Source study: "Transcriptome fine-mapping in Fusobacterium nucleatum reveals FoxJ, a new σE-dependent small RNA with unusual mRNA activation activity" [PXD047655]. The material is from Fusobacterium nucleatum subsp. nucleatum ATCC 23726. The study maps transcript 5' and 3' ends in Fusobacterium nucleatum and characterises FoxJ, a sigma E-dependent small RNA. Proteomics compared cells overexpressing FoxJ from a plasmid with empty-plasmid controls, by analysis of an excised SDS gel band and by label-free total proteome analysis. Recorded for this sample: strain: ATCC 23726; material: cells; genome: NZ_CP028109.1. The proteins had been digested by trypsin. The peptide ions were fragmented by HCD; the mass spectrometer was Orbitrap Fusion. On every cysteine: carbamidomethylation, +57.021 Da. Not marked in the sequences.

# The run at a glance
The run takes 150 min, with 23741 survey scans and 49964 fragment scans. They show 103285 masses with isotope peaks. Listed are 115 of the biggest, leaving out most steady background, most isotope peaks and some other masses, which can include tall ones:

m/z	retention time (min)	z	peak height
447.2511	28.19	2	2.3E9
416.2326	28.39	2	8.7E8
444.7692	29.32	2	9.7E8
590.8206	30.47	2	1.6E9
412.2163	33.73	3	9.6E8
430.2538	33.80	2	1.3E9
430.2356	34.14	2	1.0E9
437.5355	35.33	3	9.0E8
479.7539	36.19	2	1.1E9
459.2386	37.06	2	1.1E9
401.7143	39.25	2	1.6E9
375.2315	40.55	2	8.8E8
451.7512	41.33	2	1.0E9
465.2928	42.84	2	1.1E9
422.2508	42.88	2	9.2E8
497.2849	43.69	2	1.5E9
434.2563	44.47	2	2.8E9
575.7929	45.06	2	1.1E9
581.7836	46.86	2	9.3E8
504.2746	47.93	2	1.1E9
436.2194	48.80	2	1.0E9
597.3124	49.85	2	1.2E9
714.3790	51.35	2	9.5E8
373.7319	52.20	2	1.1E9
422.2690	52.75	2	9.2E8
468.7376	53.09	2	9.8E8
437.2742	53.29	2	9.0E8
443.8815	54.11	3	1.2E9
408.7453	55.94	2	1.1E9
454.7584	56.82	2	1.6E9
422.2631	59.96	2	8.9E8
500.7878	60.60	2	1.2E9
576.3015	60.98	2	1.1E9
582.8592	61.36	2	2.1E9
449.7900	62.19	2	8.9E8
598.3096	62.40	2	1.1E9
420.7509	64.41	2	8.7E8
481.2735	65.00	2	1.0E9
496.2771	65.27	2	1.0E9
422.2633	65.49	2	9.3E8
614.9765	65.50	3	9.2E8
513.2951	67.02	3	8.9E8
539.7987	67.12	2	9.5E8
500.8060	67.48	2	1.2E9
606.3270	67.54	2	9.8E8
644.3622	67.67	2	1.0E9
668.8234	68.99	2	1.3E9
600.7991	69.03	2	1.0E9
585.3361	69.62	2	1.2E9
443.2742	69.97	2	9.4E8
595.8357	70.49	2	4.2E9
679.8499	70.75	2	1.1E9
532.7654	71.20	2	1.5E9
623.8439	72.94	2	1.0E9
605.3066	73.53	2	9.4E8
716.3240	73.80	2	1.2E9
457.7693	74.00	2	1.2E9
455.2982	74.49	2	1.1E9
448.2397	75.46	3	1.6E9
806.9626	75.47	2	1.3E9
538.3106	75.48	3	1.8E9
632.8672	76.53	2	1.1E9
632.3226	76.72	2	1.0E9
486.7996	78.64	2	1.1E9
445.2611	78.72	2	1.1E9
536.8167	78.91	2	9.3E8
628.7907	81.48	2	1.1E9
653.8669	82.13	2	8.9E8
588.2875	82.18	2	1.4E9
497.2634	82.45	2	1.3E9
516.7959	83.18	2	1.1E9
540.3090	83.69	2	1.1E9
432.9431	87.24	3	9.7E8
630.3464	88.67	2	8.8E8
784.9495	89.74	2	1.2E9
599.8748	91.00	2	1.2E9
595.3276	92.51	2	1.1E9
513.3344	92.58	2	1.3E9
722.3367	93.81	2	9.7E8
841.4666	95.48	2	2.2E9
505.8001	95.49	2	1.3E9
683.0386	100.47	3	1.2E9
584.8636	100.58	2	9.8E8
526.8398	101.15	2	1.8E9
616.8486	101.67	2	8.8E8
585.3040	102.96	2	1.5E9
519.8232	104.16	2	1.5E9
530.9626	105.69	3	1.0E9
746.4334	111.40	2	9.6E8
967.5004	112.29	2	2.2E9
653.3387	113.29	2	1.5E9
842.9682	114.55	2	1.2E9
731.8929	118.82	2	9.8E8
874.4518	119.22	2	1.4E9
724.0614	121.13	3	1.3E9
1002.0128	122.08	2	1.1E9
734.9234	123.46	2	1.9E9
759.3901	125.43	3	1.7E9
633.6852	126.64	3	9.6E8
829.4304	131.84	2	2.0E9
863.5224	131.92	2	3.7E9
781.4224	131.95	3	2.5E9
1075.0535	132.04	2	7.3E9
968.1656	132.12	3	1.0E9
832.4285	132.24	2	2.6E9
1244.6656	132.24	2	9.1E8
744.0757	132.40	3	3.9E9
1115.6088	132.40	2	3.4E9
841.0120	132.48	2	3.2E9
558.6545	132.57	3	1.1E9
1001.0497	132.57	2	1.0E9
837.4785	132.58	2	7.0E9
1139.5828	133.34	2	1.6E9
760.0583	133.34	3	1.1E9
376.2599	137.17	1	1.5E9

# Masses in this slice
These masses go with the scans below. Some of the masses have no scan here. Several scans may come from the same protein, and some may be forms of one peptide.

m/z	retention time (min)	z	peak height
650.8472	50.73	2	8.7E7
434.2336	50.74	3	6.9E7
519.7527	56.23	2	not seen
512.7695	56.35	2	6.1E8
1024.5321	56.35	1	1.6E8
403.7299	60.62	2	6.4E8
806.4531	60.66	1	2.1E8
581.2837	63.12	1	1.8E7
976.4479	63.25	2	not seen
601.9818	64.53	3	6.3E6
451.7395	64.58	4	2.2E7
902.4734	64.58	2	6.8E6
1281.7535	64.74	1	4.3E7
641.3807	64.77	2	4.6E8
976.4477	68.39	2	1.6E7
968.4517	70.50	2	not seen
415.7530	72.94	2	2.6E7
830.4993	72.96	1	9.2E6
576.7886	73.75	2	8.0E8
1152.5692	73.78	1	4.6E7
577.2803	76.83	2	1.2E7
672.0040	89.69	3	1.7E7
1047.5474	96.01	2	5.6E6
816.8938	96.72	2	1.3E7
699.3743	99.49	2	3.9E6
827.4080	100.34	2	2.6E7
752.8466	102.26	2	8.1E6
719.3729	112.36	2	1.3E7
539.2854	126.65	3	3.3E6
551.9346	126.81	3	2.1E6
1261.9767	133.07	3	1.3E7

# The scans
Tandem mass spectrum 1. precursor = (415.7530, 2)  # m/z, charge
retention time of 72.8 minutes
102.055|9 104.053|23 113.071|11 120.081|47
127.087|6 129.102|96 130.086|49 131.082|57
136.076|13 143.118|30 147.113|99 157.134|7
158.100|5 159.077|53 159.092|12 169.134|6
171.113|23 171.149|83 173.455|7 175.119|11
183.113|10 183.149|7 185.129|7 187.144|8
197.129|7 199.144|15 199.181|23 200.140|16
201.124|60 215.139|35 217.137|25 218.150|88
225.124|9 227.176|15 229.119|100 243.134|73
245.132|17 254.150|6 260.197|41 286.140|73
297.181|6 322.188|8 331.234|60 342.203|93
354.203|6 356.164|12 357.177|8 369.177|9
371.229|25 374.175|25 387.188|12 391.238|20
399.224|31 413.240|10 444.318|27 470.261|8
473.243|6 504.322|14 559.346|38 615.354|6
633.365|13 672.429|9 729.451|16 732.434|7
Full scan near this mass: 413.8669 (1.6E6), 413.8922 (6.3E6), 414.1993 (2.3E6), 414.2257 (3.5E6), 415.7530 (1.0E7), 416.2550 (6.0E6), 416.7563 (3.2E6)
Ion assignments:
147.113	y1 +K
218.150	y2 +A
331.234	y3 +L
444.318	y4 +I
559.346	y5 +D
672.429	y6 +L
729.451	y7 +G
159.077	b2 +TG
387.188	b4 +LD
129.102	y1-18
130.086	y1-17
200.140	y2-18
201.124	y2-17
254.150	b3-18
369.177	b4-18
131.082	a2
286.140	internal-GLD
342.203	internal-LDI
399.224	internal-GLDI
413.240	internal-DILA
Candidate: TGLDILAK 0.99
Probably co-isolated: VVELMIK (2+, m/z 416.25): b2 199.144, y2 260.197, y3 391.238, y4 504.322, y5 633.365, y6 732.434

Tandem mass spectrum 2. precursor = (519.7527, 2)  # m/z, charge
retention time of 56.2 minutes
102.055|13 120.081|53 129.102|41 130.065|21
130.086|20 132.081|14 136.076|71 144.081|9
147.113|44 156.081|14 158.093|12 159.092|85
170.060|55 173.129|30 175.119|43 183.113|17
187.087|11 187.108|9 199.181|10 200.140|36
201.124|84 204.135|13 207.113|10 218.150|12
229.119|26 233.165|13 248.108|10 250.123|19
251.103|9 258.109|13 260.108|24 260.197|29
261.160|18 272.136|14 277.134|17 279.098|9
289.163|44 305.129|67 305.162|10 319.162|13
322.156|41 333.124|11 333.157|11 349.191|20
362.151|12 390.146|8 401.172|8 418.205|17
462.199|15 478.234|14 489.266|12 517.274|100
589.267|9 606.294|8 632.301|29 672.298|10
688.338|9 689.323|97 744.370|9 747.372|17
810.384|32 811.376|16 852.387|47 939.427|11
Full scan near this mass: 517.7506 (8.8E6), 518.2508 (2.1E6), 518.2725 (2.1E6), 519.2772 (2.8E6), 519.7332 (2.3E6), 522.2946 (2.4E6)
Ion assignments:
147.113	y1 +K
218.150	y2 +A
349.191	y3 +M
478.234	y4 +E
606.294	y5 +Q
810.384	y7 +GF
939.427	y8 +E
229.119	b2 +VE
129.102	y1-18
130.086	y1-17
200.140	y2-18
589.267	y5-17
672.298	b6-18
201.124	a2
333.157	internal-GFQ
462.199	internal-EGFQ
102.055	imm(E)
120.081	imm(F)
Candidate: VEGFQEMAK 0.99

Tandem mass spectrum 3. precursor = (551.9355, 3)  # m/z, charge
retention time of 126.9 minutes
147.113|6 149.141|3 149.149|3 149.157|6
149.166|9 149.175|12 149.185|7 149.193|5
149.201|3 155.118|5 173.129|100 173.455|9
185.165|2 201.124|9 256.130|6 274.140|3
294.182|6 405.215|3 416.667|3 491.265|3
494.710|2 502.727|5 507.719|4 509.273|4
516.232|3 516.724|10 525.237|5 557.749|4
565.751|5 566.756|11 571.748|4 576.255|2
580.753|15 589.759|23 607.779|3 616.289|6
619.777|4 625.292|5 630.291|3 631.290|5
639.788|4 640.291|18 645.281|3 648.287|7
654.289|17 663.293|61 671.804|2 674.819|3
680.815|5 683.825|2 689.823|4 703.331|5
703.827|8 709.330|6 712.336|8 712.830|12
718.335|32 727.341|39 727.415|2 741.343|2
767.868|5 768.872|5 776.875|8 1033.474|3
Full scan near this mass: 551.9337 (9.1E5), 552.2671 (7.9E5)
Ion assignments:
147.113	y1 +K
294.182	y2 +F
509.273	y4 +SQ
1033.474	y8
683.825	y11^2+ +SVF
727.341	y12^2+ +S
776.875	y13^2+ +V
201.124	b2 +TV
405.215	y3-17
491.265	y4-18
674.819	y11-18^2+
718.335	y12-18^2+
767.868	y13-18^2+
173.129	a2
256.130	internal-VSS-18
274.140	internal-VSS
Candidate: TVSSVFIMELSQFK and a calcium ion in place of two protons (+37.947 Da), position not fixed by the fragments 0.90

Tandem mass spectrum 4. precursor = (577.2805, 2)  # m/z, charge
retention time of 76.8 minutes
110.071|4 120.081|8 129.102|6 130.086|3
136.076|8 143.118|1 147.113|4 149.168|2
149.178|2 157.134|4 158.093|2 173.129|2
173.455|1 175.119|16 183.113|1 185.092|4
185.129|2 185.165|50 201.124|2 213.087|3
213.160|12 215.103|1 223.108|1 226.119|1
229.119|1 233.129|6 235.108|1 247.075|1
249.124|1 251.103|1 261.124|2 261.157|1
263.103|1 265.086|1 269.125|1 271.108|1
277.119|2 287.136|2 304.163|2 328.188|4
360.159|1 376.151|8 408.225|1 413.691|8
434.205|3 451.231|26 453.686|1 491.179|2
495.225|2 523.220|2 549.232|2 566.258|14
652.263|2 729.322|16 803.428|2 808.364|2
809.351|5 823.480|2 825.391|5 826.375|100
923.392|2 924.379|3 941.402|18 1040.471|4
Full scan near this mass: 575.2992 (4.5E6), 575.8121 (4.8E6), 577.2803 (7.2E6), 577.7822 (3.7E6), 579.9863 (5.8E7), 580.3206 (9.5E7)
Ion assignments:
175.119	y1 +R
304.163	y2 +E
451.231	y3 +F
566.258	y4 +N(+0.98)
729.322	y5 +Y
826.375	y6 +P
413.691	y6^2+
941.402	y7 +D
1040.471	y8 +V
213.160	b2 +IV
328.188	b3 +D
158.093	y1-17
287.136	y2-17
434.205	y3-17
549.232	y4-17
808.364	y6-18
809.351	y6-17
923.392	y7-18
924.379	y7-17
185.165	a2
185.092	internal-DP-28
213.087	internal-DP
215.103	internal-VD
233.129	internal-PY-28
235.108	internal-N(+0.98)F-28
249.124	internal-FE-28
261.124	internal-PY
263.103	internal-N(+0.98)F
277.119	internal-FE
376.151	internal-DPY
491.179	internal-DPYN(+0.98)
523.220	internal-PYN(+0.98)F
652.263	internal-PYN(+0.98)FE
120.081	imm(F)
136.076	imm(Y)
Candidate: IVDPYN(+0.98)FER 0.99

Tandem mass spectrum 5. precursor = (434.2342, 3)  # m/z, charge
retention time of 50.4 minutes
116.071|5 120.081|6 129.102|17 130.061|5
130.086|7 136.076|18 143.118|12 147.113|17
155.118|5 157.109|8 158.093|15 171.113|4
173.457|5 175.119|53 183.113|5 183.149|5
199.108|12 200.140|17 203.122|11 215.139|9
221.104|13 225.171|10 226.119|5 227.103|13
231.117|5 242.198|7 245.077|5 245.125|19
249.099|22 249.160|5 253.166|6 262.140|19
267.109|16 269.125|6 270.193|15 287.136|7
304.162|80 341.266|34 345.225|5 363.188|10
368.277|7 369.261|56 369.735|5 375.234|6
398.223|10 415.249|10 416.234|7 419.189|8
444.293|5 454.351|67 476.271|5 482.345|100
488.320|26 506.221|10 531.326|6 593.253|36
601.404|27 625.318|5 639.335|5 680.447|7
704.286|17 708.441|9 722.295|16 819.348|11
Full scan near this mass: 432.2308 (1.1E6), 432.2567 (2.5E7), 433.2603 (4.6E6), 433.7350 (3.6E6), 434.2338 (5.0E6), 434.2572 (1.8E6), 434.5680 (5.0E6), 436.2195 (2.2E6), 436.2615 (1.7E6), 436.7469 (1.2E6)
Ion assignments:
175.119	y1 +R
304.162	y2 +E
419.189	y3 +D
506.221	y4 +S
593.253	y5 +S
722.295	y6 +E
819.348	y7 +P
270.193	b2 +RI
369.261	b3 +V
482.345	b4 +L
708.441	b6 +PE
157.109	y1-18
158.093	y1-17
287.136	y2-17
704.286	y6-18
253.166	b2-17
242.198	a2
341.266	a3
454.351	a4
680.447	a6
199.108	internal-PE-28
227.103	internal-PE
245.077	internal-DE
Candidate: RIVLPESSDER 0.99

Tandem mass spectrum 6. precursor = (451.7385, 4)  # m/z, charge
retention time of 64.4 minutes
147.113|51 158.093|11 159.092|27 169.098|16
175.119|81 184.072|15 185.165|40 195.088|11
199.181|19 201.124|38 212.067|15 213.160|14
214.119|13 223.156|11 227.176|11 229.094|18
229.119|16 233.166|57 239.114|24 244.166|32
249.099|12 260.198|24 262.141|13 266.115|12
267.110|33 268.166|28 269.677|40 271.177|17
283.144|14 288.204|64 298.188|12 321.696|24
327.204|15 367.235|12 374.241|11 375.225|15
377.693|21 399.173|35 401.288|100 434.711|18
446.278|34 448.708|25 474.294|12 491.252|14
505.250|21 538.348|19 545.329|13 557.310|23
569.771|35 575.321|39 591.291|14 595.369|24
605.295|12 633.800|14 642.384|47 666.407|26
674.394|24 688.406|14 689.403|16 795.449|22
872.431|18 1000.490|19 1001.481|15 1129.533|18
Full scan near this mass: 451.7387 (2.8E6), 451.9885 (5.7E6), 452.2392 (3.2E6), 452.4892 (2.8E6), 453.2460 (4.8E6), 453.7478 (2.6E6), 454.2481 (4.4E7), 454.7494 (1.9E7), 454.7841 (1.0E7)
Ion assignments:
175.119	y1 +R
288.204	y2 +L
401.288	y3 +I
538.348	y4 +H
269.677	y4^2+
595.369	y5 +G
298.188	y5^2+
666.407	y6 +A
795.449	y7 +E
689.403	y12^2+
267.110	b2 +HE
399.173	b6^2+
448.708	b7^2+ +V
505.250	b8^2+ +I
569.771	b9^2+ +E
605.295	b10^2+ +A
633.800	b11^2+ +G
158.093	y1-17
271.177	y2-17
249.099	b2-18
239.114	a2
185.165	internal-VI-28
195.088	internal-GH
199.181	internal-IL-28
213.160	internal-VI
227.176	internal-IL
Candidate: HECVDRVIEAGHILR 0.99

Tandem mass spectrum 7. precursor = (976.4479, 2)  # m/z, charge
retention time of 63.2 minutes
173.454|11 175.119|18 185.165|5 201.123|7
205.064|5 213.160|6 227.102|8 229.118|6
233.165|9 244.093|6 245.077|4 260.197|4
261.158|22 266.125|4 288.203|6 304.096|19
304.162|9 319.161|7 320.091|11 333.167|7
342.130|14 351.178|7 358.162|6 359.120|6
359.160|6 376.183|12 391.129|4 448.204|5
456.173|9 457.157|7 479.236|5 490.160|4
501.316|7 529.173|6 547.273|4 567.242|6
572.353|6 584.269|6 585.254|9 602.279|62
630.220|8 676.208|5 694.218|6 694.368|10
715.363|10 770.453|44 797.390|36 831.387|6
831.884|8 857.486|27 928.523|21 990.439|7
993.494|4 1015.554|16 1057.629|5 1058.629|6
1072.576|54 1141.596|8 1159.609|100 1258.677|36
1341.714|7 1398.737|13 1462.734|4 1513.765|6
Ion assignments:
175.119	y1 +R
288.203	y2 +L
501.316	y4 +NV
572.353	y5 +A
770.453	y7 +PT
857.486	y8 +S
928.523	y9 +A
1015.554	y10 +S
1072.576	y11 +G
1159.609	y12 +S
1258.677	y13 +V
1462.734	y15 +GM(+15.99)
304.096	b3 +MGD
490.160	b5 +AD
694.218	b7 +GM(+15.99)
1141.596	y12-18
1341.714	y14-64
1398.737	y15-64
1513.765	y16-64
529.173	b6-18
630.220	b7-64
676.208	b7-18
185.165	internal-VL-28
205.064	internal-GM(+15.99)
213.160	internal-VL
244.093	internal-GDA
320.091	internal-DGM(+15.99)
359.120	internal-GDAD
391.129	internal-ADGM(+15.99)
Candidate: MGDADGM(+15.99)VSGSASPTANVLR 0.99
Probably co-isolated: NVHQLEELNEAQVEGDK (2+, m/z 976.47): y3 319.161, b3 351.178, y4 448.204, b4 479.236, y5 547.273

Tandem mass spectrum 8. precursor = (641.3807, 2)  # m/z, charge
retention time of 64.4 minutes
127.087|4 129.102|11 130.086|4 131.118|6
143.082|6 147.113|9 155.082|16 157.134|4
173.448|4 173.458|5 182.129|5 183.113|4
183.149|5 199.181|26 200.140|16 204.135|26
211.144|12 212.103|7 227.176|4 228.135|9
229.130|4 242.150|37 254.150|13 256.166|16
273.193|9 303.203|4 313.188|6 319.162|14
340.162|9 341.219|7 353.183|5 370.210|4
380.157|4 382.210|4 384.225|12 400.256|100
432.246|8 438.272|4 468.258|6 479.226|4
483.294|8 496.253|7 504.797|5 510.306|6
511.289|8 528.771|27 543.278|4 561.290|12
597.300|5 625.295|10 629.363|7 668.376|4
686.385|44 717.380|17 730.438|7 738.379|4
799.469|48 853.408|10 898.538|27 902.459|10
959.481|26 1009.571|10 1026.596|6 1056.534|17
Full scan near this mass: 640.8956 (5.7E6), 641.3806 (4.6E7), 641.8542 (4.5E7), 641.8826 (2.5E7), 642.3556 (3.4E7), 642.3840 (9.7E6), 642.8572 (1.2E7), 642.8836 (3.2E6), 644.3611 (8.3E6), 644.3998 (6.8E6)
Ion assignments:
147.113	y1 +K
303.203	y3 +GV
400.256	y4 +P
629.363	y6 +TQ
686.385	y7 +G
799.469	y8 +I
898.538	y9 +V
1026.596	y10 +Q
143.082	b2 +AA
256.166	b3 +I
384.225	b4 +Q
483.294	b5 +V
129.102	y1-18
130.086	y1-17
511.289	y5-17
668.376	y7-18
1009.571	y10-17
504.797	y10-18^2+
127.087	internal-PG-28
155.082	internal-PG
200.140	internal-QV-28
228.135	internal-QV
242.150	internal-IQ
254.150	internal-PGV
313.188	internal-AIQ
341.219	internal-IQV
382.210	internal-QPGV
Candidate: AAIQVIGTQPGVK 0.99

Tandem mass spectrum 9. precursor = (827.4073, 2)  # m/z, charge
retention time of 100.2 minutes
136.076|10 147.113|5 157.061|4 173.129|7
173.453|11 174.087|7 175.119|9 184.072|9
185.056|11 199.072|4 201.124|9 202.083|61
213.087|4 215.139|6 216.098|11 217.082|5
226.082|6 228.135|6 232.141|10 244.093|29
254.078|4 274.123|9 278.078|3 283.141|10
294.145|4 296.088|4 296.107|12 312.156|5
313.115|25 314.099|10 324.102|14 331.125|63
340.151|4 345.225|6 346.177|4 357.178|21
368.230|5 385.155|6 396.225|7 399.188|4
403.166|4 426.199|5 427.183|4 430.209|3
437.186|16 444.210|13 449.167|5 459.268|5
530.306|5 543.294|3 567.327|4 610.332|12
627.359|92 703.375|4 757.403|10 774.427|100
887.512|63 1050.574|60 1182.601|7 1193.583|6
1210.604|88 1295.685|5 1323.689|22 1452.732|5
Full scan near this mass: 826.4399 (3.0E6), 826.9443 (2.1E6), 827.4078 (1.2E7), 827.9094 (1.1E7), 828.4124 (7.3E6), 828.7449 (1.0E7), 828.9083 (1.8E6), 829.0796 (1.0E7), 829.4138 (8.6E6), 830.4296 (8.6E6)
Ion assignments:
175.119	y1 +R
232.141	y2 +G
345.225	y3 +I
459.268	y4 +N
530.306	y5 +A
627.359	y6 +P
774.427	y7 +F
887.512	y8 +I
1050.574	y9 +Y
1210.604	y10 +C
1323.689	y11 +I
1452.732	y12 +E
202.083	b2 +NS
331.125	b3 +E
444.210	b4 +I
610.332	y6-17
757.403	y7-17
1193.583	y10-17
184.072	b2-18
185.056	b2-17
313.115	b3-18
314.099	b3-17
426.199	b4-18
427.183	b4-17
174.087	a2
199.072	internal-SE-18
217.082	internal-SE
228.135	internal-NI
274.123	internal-IC
283.141	internal-PAN
296.107	internal-CY-28
324.102	internal-CY
385.155	internal-EIC-18
396.225	internal-PANI
403.166	internal-EIC
430.209	internal-FPAN
437.186	internal-ICY
136.076	imm(Y)
Candidate: NSEICYIFPANIGR 0.99

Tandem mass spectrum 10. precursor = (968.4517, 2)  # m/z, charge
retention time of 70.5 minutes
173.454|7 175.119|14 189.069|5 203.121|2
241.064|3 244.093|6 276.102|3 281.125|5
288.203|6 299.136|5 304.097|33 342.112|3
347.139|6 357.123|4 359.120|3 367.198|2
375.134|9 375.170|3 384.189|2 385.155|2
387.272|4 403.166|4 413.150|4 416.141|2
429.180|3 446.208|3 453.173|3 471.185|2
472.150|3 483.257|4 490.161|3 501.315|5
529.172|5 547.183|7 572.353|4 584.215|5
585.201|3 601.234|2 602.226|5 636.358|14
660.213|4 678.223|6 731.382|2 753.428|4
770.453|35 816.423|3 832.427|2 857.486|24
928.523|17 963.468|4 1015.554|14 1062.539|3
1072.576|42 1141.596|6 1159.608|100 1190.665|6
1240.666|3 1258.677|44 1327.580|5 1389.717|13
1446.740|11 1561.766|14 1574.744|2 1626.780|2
Compared with scan 7, the neutral mass is about 15.99 Da lighter. Shared peaks include scan 7's y5, y7, y8, y9, y10, y11, y12 and y13. Moved by the same mass: scan 7's b7 to 678.223, y15 to 1446.740.
Ion assignments:
175.119	y1 +R
288.203	y2 +L
387.272	y3 +V
501.315	y4 +N
572.353	y5 +A
770.453	y7 +PT
857.486	y8 +S
928.523	y9 +A
1015.554	y10 +S
1072.576	y11 +G
1159.608	y12 +S
1258.677	y13 +V
1389.717	y14 +M
1446.740	y15 +G
1561.766	y16 +D
189.069	b2 +MG
304.097	b3 +D
375.134	b4 +A
490.161	b5 +D
547.183	b6 +G
678.223	b7 +M
753.428	y7-17
1141.596	y12-18
1240.666	y13-18
357.123	b4-18
472.150	b5-18
529.172	b6-18
660.213	b7-18
276.102	a3
347.139	a4
244.093	internal-GDA
359.120	internal-GDAD
375.170	internal-GMVS
384.189	internal-PTAN
403.166	internal-DGMV
483.257	internal-PTANV
Candidate: MGDADGMVSGSASPTANVLR 0.99

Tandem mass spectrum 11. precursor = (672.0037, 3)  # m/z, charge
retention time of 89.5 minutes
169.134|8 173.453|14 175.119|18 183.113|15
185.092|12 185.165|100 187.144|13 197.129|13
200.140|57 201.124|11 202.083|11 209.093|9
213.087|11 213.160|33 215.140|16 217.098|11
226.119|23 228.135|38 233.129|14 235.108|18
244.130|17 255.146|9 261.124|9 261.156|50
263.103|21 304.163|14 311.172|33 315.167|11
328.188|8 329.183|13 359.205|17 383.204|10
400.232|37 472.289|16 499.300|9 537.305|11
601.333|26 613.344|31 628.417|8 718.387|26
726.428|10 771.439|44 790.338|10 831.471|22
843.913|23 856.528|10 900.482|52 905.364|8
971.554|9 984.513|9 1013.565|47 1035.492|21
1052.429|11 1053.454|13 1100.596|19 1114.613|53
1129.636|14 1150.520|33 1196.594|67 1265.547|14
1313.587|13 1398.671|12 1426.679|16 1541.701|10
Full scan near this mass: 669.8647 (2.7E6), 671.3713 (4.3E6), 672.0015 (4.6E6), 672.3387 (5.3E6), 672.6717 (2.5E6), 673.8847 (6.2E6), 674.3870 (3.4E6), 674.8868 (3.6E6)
Ion assignments:
261.156	y2 +NK
537.305	y4 +YI
843.913	y13^2+
213.160	b2 +IV
328.188	b3 +D
244.130	y2-17
185.165	a2
Candidate: IVDPYN(+0.98)FERLNDYINK 0.35; IVDPYNFERLN(+0.98)DYINK 0.30

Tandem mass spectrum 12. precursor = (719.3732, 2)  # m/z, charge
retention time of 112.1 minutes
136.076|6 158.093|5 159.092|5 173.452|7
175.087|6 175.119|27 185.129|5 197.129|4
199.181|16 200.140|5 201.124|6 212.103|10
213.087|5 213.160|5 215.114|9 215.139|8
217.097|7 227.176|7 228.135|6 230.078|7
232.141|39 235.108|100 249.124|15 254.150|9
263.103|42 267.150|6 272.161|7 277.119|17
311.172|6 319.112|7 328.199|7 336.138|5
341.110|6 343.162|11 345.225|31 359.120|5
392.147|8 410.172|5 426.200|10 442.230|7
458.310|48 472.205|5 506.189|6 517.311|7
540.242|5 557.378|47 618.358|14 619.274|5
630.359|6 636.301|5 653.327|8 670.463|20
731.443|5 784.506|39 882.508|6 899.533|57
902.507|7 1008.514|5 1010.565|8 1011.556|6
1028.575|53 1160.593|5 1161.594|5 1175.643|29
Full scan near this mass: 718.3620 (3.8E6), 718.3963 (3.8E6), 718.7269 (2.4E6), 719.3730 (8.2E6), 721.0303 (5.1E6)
Ion assignments:
175.119	y1 +R
232.141	y2 +G
345.225	y3 +I
458.310	y4 +I
557.378	y5 +V
670.463	y6 +L
784.506	y7 +N
899.533	y8 +D
1028.575	y9 +E
1175.643	y10 +F
263.103	b2 +DF
410.172	b3 +F
158.093	y1-17
215.114	y2-17
328.199	y3-17
882.508	y8-17
1010.565	y9-18
1011.556	y9-17
235.108	a2
200.140	internal-NL-28
213.160	internal-LV
228.135	internal-NL
230.078	internal-DN
249.124	internal-FE-28
277.119	internal-FE
341.110	internal-EDN-18
343.162	internal-DNL
359.120	internal-EDN
392.147	internal-FED
442.230	internal-DNLV
472.205	internal-EDNL
506.189	internal-FEDN
Candidate: DFFEDNLVIIGR 0.99
Probably co-isolated: ILPNVDNLIEEGNLTTQLR (3+, m/z 718.06): b2 227.176, y4 517.311, y5 618.358, y6 731.443, y8 902.507, y10 1160.593

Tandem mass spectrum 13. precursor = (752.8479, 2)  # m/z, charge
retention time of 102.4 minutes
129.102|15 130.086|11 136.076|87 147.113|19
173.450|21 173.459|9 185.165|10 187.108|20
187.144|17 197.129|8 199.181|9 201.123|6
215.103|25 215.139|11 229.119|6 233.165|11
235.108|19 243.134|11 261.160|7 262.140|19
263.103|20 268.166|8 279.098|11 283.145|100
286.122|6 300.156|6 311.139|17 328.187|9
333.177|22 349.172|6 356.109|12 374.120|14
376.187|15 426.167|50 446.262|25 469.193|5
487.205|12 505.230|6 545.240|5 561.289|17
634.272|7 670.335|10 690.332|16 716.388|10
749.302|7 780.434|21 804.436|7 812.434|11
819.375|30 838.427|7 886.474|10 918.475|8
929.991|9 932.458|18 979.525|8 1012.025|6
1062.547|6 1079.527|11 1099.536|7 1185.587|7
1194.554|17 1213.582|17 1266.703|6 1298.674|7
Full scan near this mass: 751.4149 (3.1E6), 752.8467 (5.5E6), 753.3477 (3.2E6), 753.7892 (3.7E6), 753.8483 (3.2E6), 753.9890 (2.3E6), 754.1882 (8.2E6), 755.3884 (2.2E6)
Ion assignments:
147.113	y1 +K
262.140	y2 +D
333.177	y3 +A
446.262	y4 +L
561.289	y5 +D
690.332	y6 +E
819.375	y7 +E
932.458	y8 +I
1079.527	y9 +F
1194.554	y10 +D
311.139	b2 +FY
426.167	b3 +D
129.102	y1-18
130.086	y1-17
283.145	a2
201.123	internal-DL-28
215.139	internal-IE-28
229.119	internal-DL
233.165	internal-FI-28
235.108	internal-DF-28
243.134	internal-IE
261.160	internal-FI
263.103	internal-DF
279.098	internal-YD
300.156	internal-DLA
356.109	internal-EED-18
374.120	internal-EED
376.187	internal-DFI
487.205	internal-IEED
505.230	internal-DFIE
136.076	imm(Y)
Candidate: FYDFIEEDLADK 0.99

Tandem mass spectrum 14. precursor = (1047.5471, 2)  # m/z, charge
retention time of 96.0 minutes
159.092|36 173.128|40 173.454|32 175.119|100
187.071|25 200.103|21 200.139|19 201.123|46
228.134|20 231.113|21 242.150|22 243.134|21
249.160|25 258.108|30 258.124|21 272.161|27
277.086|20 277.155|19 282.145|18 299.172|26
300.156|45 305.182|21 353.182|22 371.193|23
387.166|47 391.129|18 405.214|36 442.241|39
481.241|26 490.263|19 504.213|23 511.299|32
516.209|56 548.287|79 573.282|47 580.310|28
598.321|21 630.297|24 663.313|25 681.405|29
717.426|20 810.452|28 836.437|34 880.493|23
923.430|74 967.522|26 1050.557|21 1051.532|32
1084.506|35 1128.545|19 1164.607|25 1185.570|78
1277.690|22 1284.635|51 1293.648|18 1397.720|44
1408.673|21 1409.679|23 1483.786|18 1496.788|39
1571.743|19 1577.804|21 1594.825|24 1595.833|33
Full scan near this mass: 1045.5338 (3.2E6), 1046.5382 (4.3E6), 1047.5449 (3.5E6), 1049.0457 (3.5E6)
Ion assignments:
305.182	y3 +SAK
442.241	y4 +H
573.282	y5 +M
1128.545	y10
1185.570	y11 +G
1284.635	y12 +V
1397.720	y13 +L
1496.788	y14 +V
187.071	b2 +EG
300.156	b3 +L
371.193	b4 +A
598.321	b6 +QV
200.139	y2-18
201.123	y2-17
282.145	b3-18
353.182	b4-18
481.241	b5-18
580.310	b6-18
272.161	a3
242.150	internal-GLA
299.172	internal-AQV
Candidate: EGLAQVVLVGNQEAIMHSAK 0.90

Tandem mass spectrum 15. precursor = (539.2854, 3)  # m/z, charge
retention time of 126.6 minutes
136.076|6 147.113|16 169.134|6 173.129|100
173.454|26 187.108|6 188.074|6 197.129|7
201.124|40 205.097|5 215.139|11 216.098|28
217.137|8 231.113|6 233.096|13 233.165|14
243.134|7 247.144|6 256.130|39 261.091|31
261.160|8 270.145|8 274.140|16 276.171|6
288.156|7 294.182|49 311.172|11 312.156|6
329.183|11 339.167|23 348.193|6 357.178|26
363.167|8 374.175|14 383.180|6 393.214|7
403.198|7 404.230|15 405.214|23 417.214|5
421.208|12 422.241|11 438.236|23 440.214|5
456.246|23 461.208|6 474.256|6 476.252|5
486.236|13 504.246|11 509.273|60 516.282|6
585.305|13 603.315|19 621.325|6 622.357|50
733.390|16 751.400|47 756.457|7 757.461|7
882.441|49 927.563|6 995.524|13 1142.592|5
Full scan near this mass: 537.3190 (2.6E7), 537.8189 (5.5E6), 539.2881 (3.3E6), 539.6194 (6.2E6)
Compared with scan 3, this peptide measures about 37.95 Da lighter. Recurring here: that scan's b2, y1, y2 and y4. Shifted by that mass: scan 3's y8 to 995.524.
Ion assignments:
147.113	y1 +K
294.182	y2 +F
422.241	y3 +Q
509.273	y4 +S
622.357	y5 +L
751.400	y6 +E
882.441	y7 +M
995.524	y8 +I
1142.592	y9 +F
201.124	b2 +TV
288.156	b3 +S
474.256	b5 +SV
621.325	b6 +F
276.171	y2-18
404.230	y3-18
405.214	y3-17
733.390	y6-18
270.145	b3-18
357.178	b4-18
456.246	b5-18
603.315	b6-18
173.129	a2
187.108	internal-VS
215.139	internal-EL-28
216.098	internal-SQ
233.096	internal-ME-28
233.165	internal-FI-28
243.134	internal-EL
247.144	internal-VF
256.130	internal-VSS-18
261.091	internal-ME
261.160	internal-FI
274.140	internal-VSS
311.172	internal-LSQ-18
329.183	internal-LSQ
363.167	internal-SQF
374.175	internal-IME
421.208	internal-SSVF
461.208	internal-MELS
476.252	internal-LSQF
Candidate: TVSSVFIMELSQFK 0.99

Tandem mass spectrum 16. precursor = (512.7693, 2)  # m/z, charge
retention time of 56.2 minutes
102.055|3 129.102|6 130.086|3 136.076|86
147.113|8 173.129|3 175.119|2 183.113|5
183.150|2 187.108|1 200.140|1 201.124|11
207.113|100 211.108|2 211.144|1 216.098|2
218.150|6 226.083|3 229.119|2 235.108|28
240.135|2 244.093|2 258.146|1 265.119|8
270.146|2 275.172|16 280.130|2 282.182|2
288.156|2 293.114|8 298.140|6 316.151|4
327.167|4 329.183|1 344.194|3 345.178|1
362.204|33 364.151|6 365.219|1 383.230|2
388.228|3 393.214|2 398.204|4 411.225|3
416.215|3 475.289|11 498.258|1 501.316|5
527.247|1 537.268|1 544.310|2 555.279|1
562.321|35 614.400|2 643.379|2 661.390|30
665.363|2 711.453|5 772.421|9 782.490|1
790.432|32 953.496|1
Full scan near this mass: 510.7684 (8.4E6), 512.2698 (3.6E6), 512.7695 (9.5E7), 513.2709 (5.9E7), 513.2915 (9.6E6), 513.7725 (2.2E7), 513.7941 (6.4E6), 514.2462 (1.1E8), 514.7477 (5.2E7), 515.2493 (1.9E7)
Ion assignments:
147.113	y1 +K
218.150	y2 +A
275.172	y3 +G
362.204	y4 +S
475.289	y5 +L
562.321	y6 +S
661.390	y7 +V
790.432	y8 +E
953.496	y9 +Y
235.108	b2 +AY
364.151	b3 +E
129.102	y1-18
130.086	y1-17
200.140	y2-18
201.124	y2-17
258.146	y3-17
344.194	y4-18
345.178	y4-17
544.310	y6-18
643.379	y7-18
772.421	y8-18
207.113	a2
187.108	internal-VS
211.108	internal-EV-18
216.098	internal-SGA
229.119	internal-EV
265.119	internal-YE-28
270.146	internal-SLS-18
288.156	internal-SLS
293.114	internal-YE
298.140	internal-EVS-18
316.151	internal-EVS
329.183	internal-LSGA
102.055	imm(E)
136.076	imm(Y)
Candidate: AYEVSLSGAK 0.99
Probably co-isolated: ENAPIIVGGR (2+, m/z 513.29): y1 175.119, b2 244.093, y5 501.316, y6 614.400, y7 711.453, y8 782.490

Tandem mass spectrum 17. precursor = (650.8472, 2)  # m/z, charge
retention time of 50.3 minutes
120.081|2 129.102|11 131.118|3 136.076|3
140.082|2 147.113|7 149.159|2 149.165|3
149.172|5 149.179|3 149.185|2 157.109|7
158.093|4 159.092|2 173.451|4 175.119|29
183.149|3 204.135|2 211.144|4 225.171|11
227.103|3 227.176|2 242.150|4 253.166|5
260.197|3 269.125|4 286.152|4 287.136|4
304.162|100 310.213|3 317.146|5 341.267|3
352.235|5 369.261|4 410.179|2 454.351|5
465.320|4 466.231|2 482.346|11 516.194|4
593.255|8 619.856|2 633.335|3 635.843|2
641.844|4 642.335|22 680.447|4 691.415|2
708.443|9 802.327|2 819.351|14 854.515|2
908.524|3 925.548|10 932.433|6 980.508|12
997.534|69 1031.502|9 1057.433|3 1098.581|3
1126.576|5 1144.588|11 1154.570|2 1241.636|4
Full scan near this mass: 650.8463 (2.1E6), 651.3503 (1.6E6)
Same neutral mass as scan 5, at another charge and at about the same time. The peaks in common include that scan's b3, b4, b6, y1, y2, y5 and y7.
Ion assignments:
175.119	y1 +R
304.162	y2 +E
593.255	y5 +SSD
819.351	y7 +PE
410.179	y7^2+
932.433	y8 +L
1031.502	y9 +V
1144.588	y10 +I
369.261	b3 +RIV
482.346	b4 +L
708.443	b6 +PE
997.534	b9 +SSD
1126.576	b10 +E
157.109	y1-18
158.093	y1-17
286.152	y2-18
287.136	y2-17
802.327	y7-17
253.166	b2-17
352.235	b3-17
465.320	b4-17
691.415	b6-17
980.508	b9-17
341.267	a3
454.351	a4
680.447	a6
1098.581	a10
641.844	precursor-18^2+
642.335	precursor-17^2+
183.149	internal-LP-28
211.144	internal-LP
227.103	internal-PE
310.213	internal-VLP
516.194	internal-PESSD
Candidate: RIVLPESSDER 0.99

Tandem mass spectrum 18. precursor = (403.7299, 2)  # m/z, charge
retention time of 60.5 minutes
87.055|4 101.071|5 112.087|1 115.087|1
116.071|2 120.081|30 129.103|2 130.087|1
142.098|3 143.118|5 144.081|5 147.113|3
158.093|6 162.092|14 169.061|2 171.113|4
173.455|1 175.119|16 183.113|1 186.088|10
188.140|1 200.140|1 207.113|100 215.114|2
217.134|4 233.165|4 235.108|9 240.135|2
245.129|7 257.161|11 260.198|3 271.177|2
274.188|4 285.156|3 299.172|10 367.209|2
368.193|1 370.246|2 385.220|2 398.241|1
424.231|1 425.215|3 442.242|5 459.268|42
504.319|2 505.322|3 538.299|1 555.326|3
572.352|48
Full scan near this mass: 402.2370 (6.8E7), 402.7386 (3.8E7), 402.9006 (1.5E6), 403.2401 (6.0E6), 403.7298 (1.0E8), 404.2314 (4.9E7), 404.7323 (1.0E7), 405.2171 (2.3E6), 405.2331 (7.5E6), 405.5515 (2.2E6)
Ion assignments:
175.119	y1 +R
274.188	y2 +V
459.268	y4 +GQ
572.352	y5 +L
235.108	b2 +SF
158.093	y1-17
257.161	y2-17
385.220	y3-17
442.242	y4-17
555.326	y5-17
207.113	a2
143.118	internal-LG-28
171.113	internal-LG
186.088	internal-GQ
285.156	internal-GQV
299.172	internal-LGQ
398.241	internal-LGQV
101.071	imm(Q)
112.087	imm(R-17)
120.081	imm(F)
Candidate: SFLGQVR 0.90

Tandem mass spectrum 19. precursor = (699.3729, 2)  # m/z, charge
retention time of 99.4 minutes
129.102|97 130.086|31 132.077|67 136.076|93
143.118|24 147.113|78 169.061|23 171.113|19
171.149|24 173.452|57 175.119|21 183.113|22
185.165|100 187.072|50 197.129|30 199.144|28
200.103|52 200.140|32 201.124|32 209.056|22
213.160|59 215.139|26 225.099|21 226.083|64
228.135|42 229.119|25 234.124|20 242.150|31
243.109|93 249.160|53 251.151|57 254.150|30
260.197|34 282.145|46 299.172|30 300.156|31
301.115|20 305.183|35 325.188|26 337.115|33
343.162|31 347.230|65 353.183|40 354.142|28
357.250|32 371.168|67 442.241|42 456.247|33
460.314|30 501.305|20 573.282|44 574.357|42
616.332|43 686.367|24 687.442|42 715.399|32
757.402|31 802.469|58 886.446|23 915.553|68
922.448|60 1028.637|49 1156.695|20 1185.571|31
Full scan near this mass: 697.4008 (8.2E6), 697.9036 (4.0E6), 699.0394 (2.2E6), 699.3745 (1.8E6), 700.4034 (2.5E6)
Relative to scan 14, this peptide measures about 696.35 Da lighter. Recurring here: that scan's y3, y4, y5 and y11.
Ion assignments:
147.113	y1 +K
305.183	y3 +SA
442.241	y4 +H
573.282	y5 +M
686.367	y6 +I
757.402	y7 +A
886.446	y8 +E
1185.571	y11 +GNQ
213.160	b2 +LV
129.102	y1-18
130.086	y1-17
200.140	y2-18
201.124	y2-17
185.165	a2
Candidate: LVGNQEAIMHSAK 0.90

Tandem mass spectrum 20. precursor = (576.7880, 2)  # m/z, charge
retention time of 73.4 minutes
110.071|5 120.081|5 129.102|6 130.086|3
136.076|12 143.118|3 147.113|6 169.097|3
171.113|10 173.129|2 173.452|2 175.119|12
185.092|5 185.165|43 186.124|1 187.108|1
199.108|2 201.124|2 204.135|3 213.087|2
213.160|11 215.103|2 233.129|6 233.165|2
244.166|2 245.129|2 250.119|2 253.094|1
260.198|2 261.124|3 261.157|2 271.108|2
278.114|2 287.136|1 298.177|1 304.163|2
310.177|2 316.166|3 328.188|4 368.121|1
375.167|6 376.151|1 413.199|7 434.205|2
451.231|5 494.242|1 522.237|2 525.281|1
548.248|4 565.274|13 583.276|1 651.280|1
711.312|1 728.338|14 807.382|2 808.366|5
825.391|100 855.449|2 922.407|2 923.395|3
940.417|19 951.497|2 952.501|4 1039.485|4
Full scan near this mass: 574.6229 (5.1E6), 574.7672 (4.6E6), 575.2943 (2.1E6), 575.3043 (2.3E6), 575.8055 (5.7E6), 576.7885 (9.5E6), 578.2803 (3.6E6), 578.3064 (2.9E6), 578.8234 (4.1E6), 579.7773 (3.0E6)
Relative to scan 4, this peptide measures about 0.98 Da lighter. Recurring here: that scan's b2, b3, y1, y2 and y3. Moved by the same mass, divided by the ion's charge: scan 4's y4 to 565.274, y5 to 728.338, y6 to 825.391, y6^2+ to 413.199, y7 to 940.417.
Ion assignments:
175.119	y1 +R
304.163	y2 +E
451.231	y3 +F
565.274	y4 +N
728.338	y5 +Y
825.391	y6 +P
413.199	y6^2+
940.417	y7 +D
1039.485	y8 +V
213.160	b2 +IV
328.188	b3 +D
287.136	y2-17
434.205	y3-17
548.248	y4-17
711.312	y5-17
807.382	y6-18
808.366	y6-17
922.407	y7-18
923.395	y7-17
310.177	b3-18
185.165	a2
185.092	internal-DP-28
187.108	internal-VD-28
213.087	internal-DP
215.103	internal-VD
233.129	internal-PY-28
250.119	internal-YN-28
261.124	internal-PY
278.114	internal-YN
375.167	internal-PYN
376.151	internal-DPY
522.237	internal-PYNF
651.280	internal-PYNFE
120.081	imm(F)
136.076	imm(Y)
Candidate: IVDPYNFER 0.99

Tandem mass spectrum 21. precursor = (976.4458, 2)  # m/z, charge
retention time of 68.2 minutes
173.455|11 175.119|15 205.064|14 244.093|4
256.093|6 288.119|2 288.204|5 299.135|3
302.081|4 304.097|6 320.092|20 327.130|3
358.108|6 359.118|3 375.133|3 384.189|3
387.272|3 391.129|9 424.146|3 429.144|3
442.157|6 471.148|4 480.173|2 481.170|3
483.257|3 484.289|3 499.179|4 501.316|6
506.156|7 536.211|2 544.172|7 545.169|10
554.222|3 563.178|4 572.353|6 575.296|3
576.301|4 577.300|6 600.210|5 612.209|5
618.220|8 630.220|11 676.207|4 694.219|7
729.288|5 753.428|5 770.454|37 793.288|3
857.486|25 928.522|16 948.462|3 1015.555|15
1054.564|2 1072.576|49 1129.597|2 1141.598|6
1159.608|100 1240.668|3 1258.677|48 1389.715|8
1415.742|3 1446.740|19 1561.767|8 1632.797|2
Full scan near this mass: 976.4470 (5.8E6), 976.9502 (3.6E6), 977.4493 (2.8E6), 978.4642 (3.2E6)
Same precursor as scan 7, but 5 min later. A modification may sit on another residue here, which would move the fragments between the two sites. Recurring here: that scan's y5, y7, y8, y9, y10, y11, y12 and y13.
Ion assignments:
175.119	y1 +R
288.204	y2 +L
387.272	y3 +V
501.316	y4 +N
572.353	y5 +A
770.454	y7 +PT
857.486	y8 +S
928.522	y9 +A
1015.555	y10 +S
1072.576	y11 +G
1159.608	y12 +S
1258.677	y13 +V
1389.715	y14 +M
1446.740	y15 +G
1561.767	y16 +D
1632.797	y17 +A
205.064	b2 +M(+15.99)G
320.092	b3 +D
391.129	b4 +A
506.156	b5 +D
563.178	b6 +G
694.219	b7 +M
793.288	b8 +V
484.289	y4-17
753.428	y7-17
1054.564	y11-18
1141.598	y12-18
1240.668	y13-18
256.093	b3-64
302.081	b3-18
327.130	b4-64
442.157	b5-64
499.179	b6-64
545.169	b6-18
630.220	b7-64
676.207	b7-18
729.288	b8-64
244.093	internal-GDA
304.097	internal-DGM
359.118	internal-GDAD
375.133	internal-ADGM
384.189	internal-PTAN
483.257	internal-PTANV
Candidate: M(+15.99)GDADGMVSGSASPTANVLR 0.99

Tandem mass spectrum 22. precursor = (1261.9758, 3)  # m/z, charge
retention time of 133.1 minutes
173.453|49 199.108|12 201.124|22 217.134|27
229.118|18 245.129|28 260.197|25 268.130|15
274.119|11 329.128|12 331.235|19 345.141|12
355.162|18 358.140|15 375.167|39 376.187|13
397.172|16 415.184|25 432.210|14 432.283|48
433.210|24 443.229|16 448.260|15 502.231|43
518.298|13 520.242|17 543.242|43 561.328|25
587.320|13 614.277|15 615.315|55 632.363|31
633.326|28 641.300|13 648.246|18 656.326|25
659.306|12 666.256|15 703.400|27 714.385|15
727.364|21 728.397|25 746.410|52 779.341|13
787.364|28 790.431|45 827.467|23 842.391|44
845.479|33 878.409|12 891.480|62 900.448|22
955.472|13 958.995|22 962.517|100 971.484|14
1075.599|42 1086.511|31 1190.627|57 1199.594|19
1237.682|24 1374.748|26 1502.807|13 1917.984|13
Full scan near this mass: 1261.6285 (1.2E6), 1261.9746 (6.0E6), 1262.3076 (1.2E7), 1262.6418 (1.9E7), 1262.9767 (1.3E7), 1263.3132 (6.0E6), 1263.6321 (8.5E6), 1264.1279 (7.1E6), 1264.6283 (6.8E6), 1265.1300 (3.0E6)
Ion assignments:
260.197	y2 +IK
331.235	y3 +A
432.283	y4 +T
561.328	y5 +E
632.363	y6 +A
703.400	y7 +A
790.431	y8 +S
891.480	y9 +T
962.517	y10 +A
1075.599	y11 +I
1190.627	y12 +D
1374.748	y14 +LA
1502.807	y15 +Q
958.995	y19^2+
229.118	b2 +DL
376.187	b3 +F
433.210	b4 +G
520.242	b5 +S
633.326	b6 +I
746.410	b7 +L
845.479	b8 +V
502.231	b5-18
615.315	b6-18
728.397	b7-18
827.467	b8-18
201.124	a2
199.108	internal-PT
217.134	internal-PF-28
245.129	internal-PF
345.141	internal-SEQ
415.184	internal-PTSE
443.229	internal-PFPT
543.242	internal-PTSEQ
656.326	internal-PTSEQL
659.306	internal-PFPTSE
Candidate: DLFGSILVFGDCSVIPFPTSEQLADIATSAAETAIK 0.99

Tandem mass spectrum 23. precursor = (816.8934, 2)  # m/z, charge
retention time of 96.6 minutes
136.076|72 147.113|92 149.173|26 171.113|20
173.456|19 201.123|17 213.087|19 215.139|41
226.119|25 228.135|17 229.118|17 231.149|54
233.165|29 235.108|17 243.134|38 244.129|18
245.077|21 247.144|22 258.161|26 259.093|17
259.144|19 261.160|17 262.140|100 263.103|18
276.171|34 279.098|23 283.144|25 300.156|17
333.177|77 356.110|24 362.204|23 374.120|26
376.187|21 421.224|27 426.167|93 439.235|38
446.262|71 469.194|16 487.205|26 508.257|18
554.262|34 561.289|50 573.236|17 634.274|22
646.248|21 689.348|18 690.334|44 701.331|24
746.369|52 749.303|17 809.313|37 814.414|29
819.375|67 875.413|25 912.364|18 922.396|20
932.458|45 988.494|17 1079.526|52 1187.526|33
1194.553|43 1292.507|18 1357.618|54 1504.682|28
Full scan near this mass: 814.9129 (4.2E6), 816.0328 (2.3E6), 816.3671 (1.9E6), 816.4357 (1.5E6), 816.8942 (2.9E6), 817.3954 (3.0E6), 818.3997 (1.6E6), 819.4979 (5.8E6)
Relative to scan 13, this peptide measures about 128.09 Da heavier. Shared peaks include scan 13's y3, y4, y5, y6, y7, y8, y9 and y10. Moved by the same mass: scan 13's b2 to 439.235 (b3 here), b3 to 554.262 (b4 here).
Ion assignments:
147.113	y1 +K
262.140	y2 +D
333.177	y3 +A
446.262	y4 +L
561.289	y5 +D
690.334	y6 +E
819.375	y7 +E
932.458	y8 +I
1079.526	y9 +F
1194.553	y10 +D
1357.618	y11 +Y
1504.682	y12 +F
276.171	b2 +KF
439.235	b3 +Y
554.262	b4 +D
701.331	b5 +F
814.414	b6 +I
1187.526	b9 +EED
244.129	y2-18
258.161	b2-18
259.144	b2-17
421.224	b3-18
201.123	internal-DL-28
215.139	internal-IE-28
229.118	internal-DL
233.165	internal-FI-28
235.108	internal-DF-28
243.134	internal-IE
245.077	internal-ED
259.093	internal-EE
261.160	internal-FI
263.103	internal-DF
279.098	internal-YD
300.156	internal-DLA
356.110	internal-EED-18
374.120	internal-EED
376.187	internal-DFI
426.167	internal-FYD
487.205	internal-IEED
573.236	internal-FYDF
136.076	imm(Y)
Candidate: KFYDFIEEDLADK 0.99

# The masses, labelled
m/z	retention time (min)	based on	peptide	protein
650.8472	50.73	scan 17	RIVLPESSDER	pta
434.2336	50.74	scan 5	RIVLPESSDER	pta
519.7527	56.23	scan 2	VEGFQEMAK	Molybdate ABC transporter substrate-binding protein (D5RBI9)
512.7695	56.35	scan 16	AYEVSLSGAK	pta
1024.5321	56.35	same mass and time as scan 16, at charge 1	AYEVSLSGAK	pta
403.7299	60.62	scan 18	SFLGQVR	pta
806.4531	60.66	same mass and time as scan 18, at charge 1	SFLGQVR	pta
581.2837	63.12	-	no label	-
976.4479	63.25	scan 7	MGDADGM(+15.99)VSGSASPTANVLR	pta
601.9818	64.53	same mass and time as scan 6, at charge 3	HECVDRVIEAGHILR	pta
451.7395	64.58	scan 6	HECVDRVIEAGHILR	pta
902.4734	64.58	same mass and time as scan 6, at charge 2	HECVDRVIEAGHILR	pta
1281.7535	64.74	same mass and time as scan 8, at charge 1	AAIQVIGTQPGVK	pta
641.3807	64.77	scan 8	AAIQVIGTQPGVK	pta
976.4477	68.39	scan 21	M(+15.99)GDADGMVSGSASPTANVLR	pta
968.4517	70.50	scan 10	MGDADGMVSGSASPTANVLR	pta
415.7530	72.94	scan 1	TGLDILAK	Molybdate ABC transporter substrate-binding protein (D5RBI9)
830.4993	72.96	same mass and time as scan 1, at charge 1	TGLDILAK	Molybdate ABC transporter substrate-binding protein (D5RBI9)
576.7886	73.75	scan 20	IVDPYNFER	pta
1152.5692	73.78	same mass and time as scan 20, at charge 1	IVDPYNFER	pta
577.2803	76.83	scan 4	IVDPYN(+0.98)FER	pta
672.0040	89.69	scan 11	IVDPYN(+0.98)FERLNDYINK (only a guess)	pta, if the peptide is right
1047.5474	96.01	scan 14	EGLAQVVLVGNQEAIMHSAK	pta
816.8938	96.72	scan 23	KFYDFIEEDLADK	Molybdate ABC transporter substrate-binding protein (D5RBI9)
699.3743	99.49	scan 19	LVGNQEAIMHSAK	pta
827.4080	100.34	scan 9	NSEICYIFPANIGR	Molybdate ABC transporter substrate-binding protein (D5RBI9)
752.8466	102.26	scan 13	FYDFIEEDLADK	Molybdate ABC transporter substrate-binding protein (D5RBI9)
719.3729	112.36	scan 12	DFFEDNLVIIGR	Molybdate ABC transporter substrate-binding protein (D5RBI9)
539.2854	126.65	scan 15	TVSSVFIMELSQFK	pta
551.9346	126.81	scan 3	TVSSVFIMELSQFK, carrying a calcium ion in place of two protons (+37.947 Da) at an undetermined site	pta
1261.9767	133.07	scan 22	DLFGSILVFGDCSVIPFPTSEQLADIATSAAETAIK	pta

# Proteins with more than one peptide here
- Scans 1, 2, 9, 12, 13 and 23: 6 peptides of Molybdate ABC transporter substrate-binding protein (HMPREF0397_0574, D5RBI9). These scans cover residues 93-104, 130-146, 181-194 and 213-225 of its 243 residues.
- Scans 3, 4, 5, 6, 7, 8, 10, 14, 15, 16, 17, 18, 19, 20, 21 and 22: 11 peptides of Phosphate acetyltransferase (pta, D5RD20). These scans cover residues 2-8, 17-27, 38-76, 116-198 and 219-233 of its 334 residues. Scan 11 may belong here too.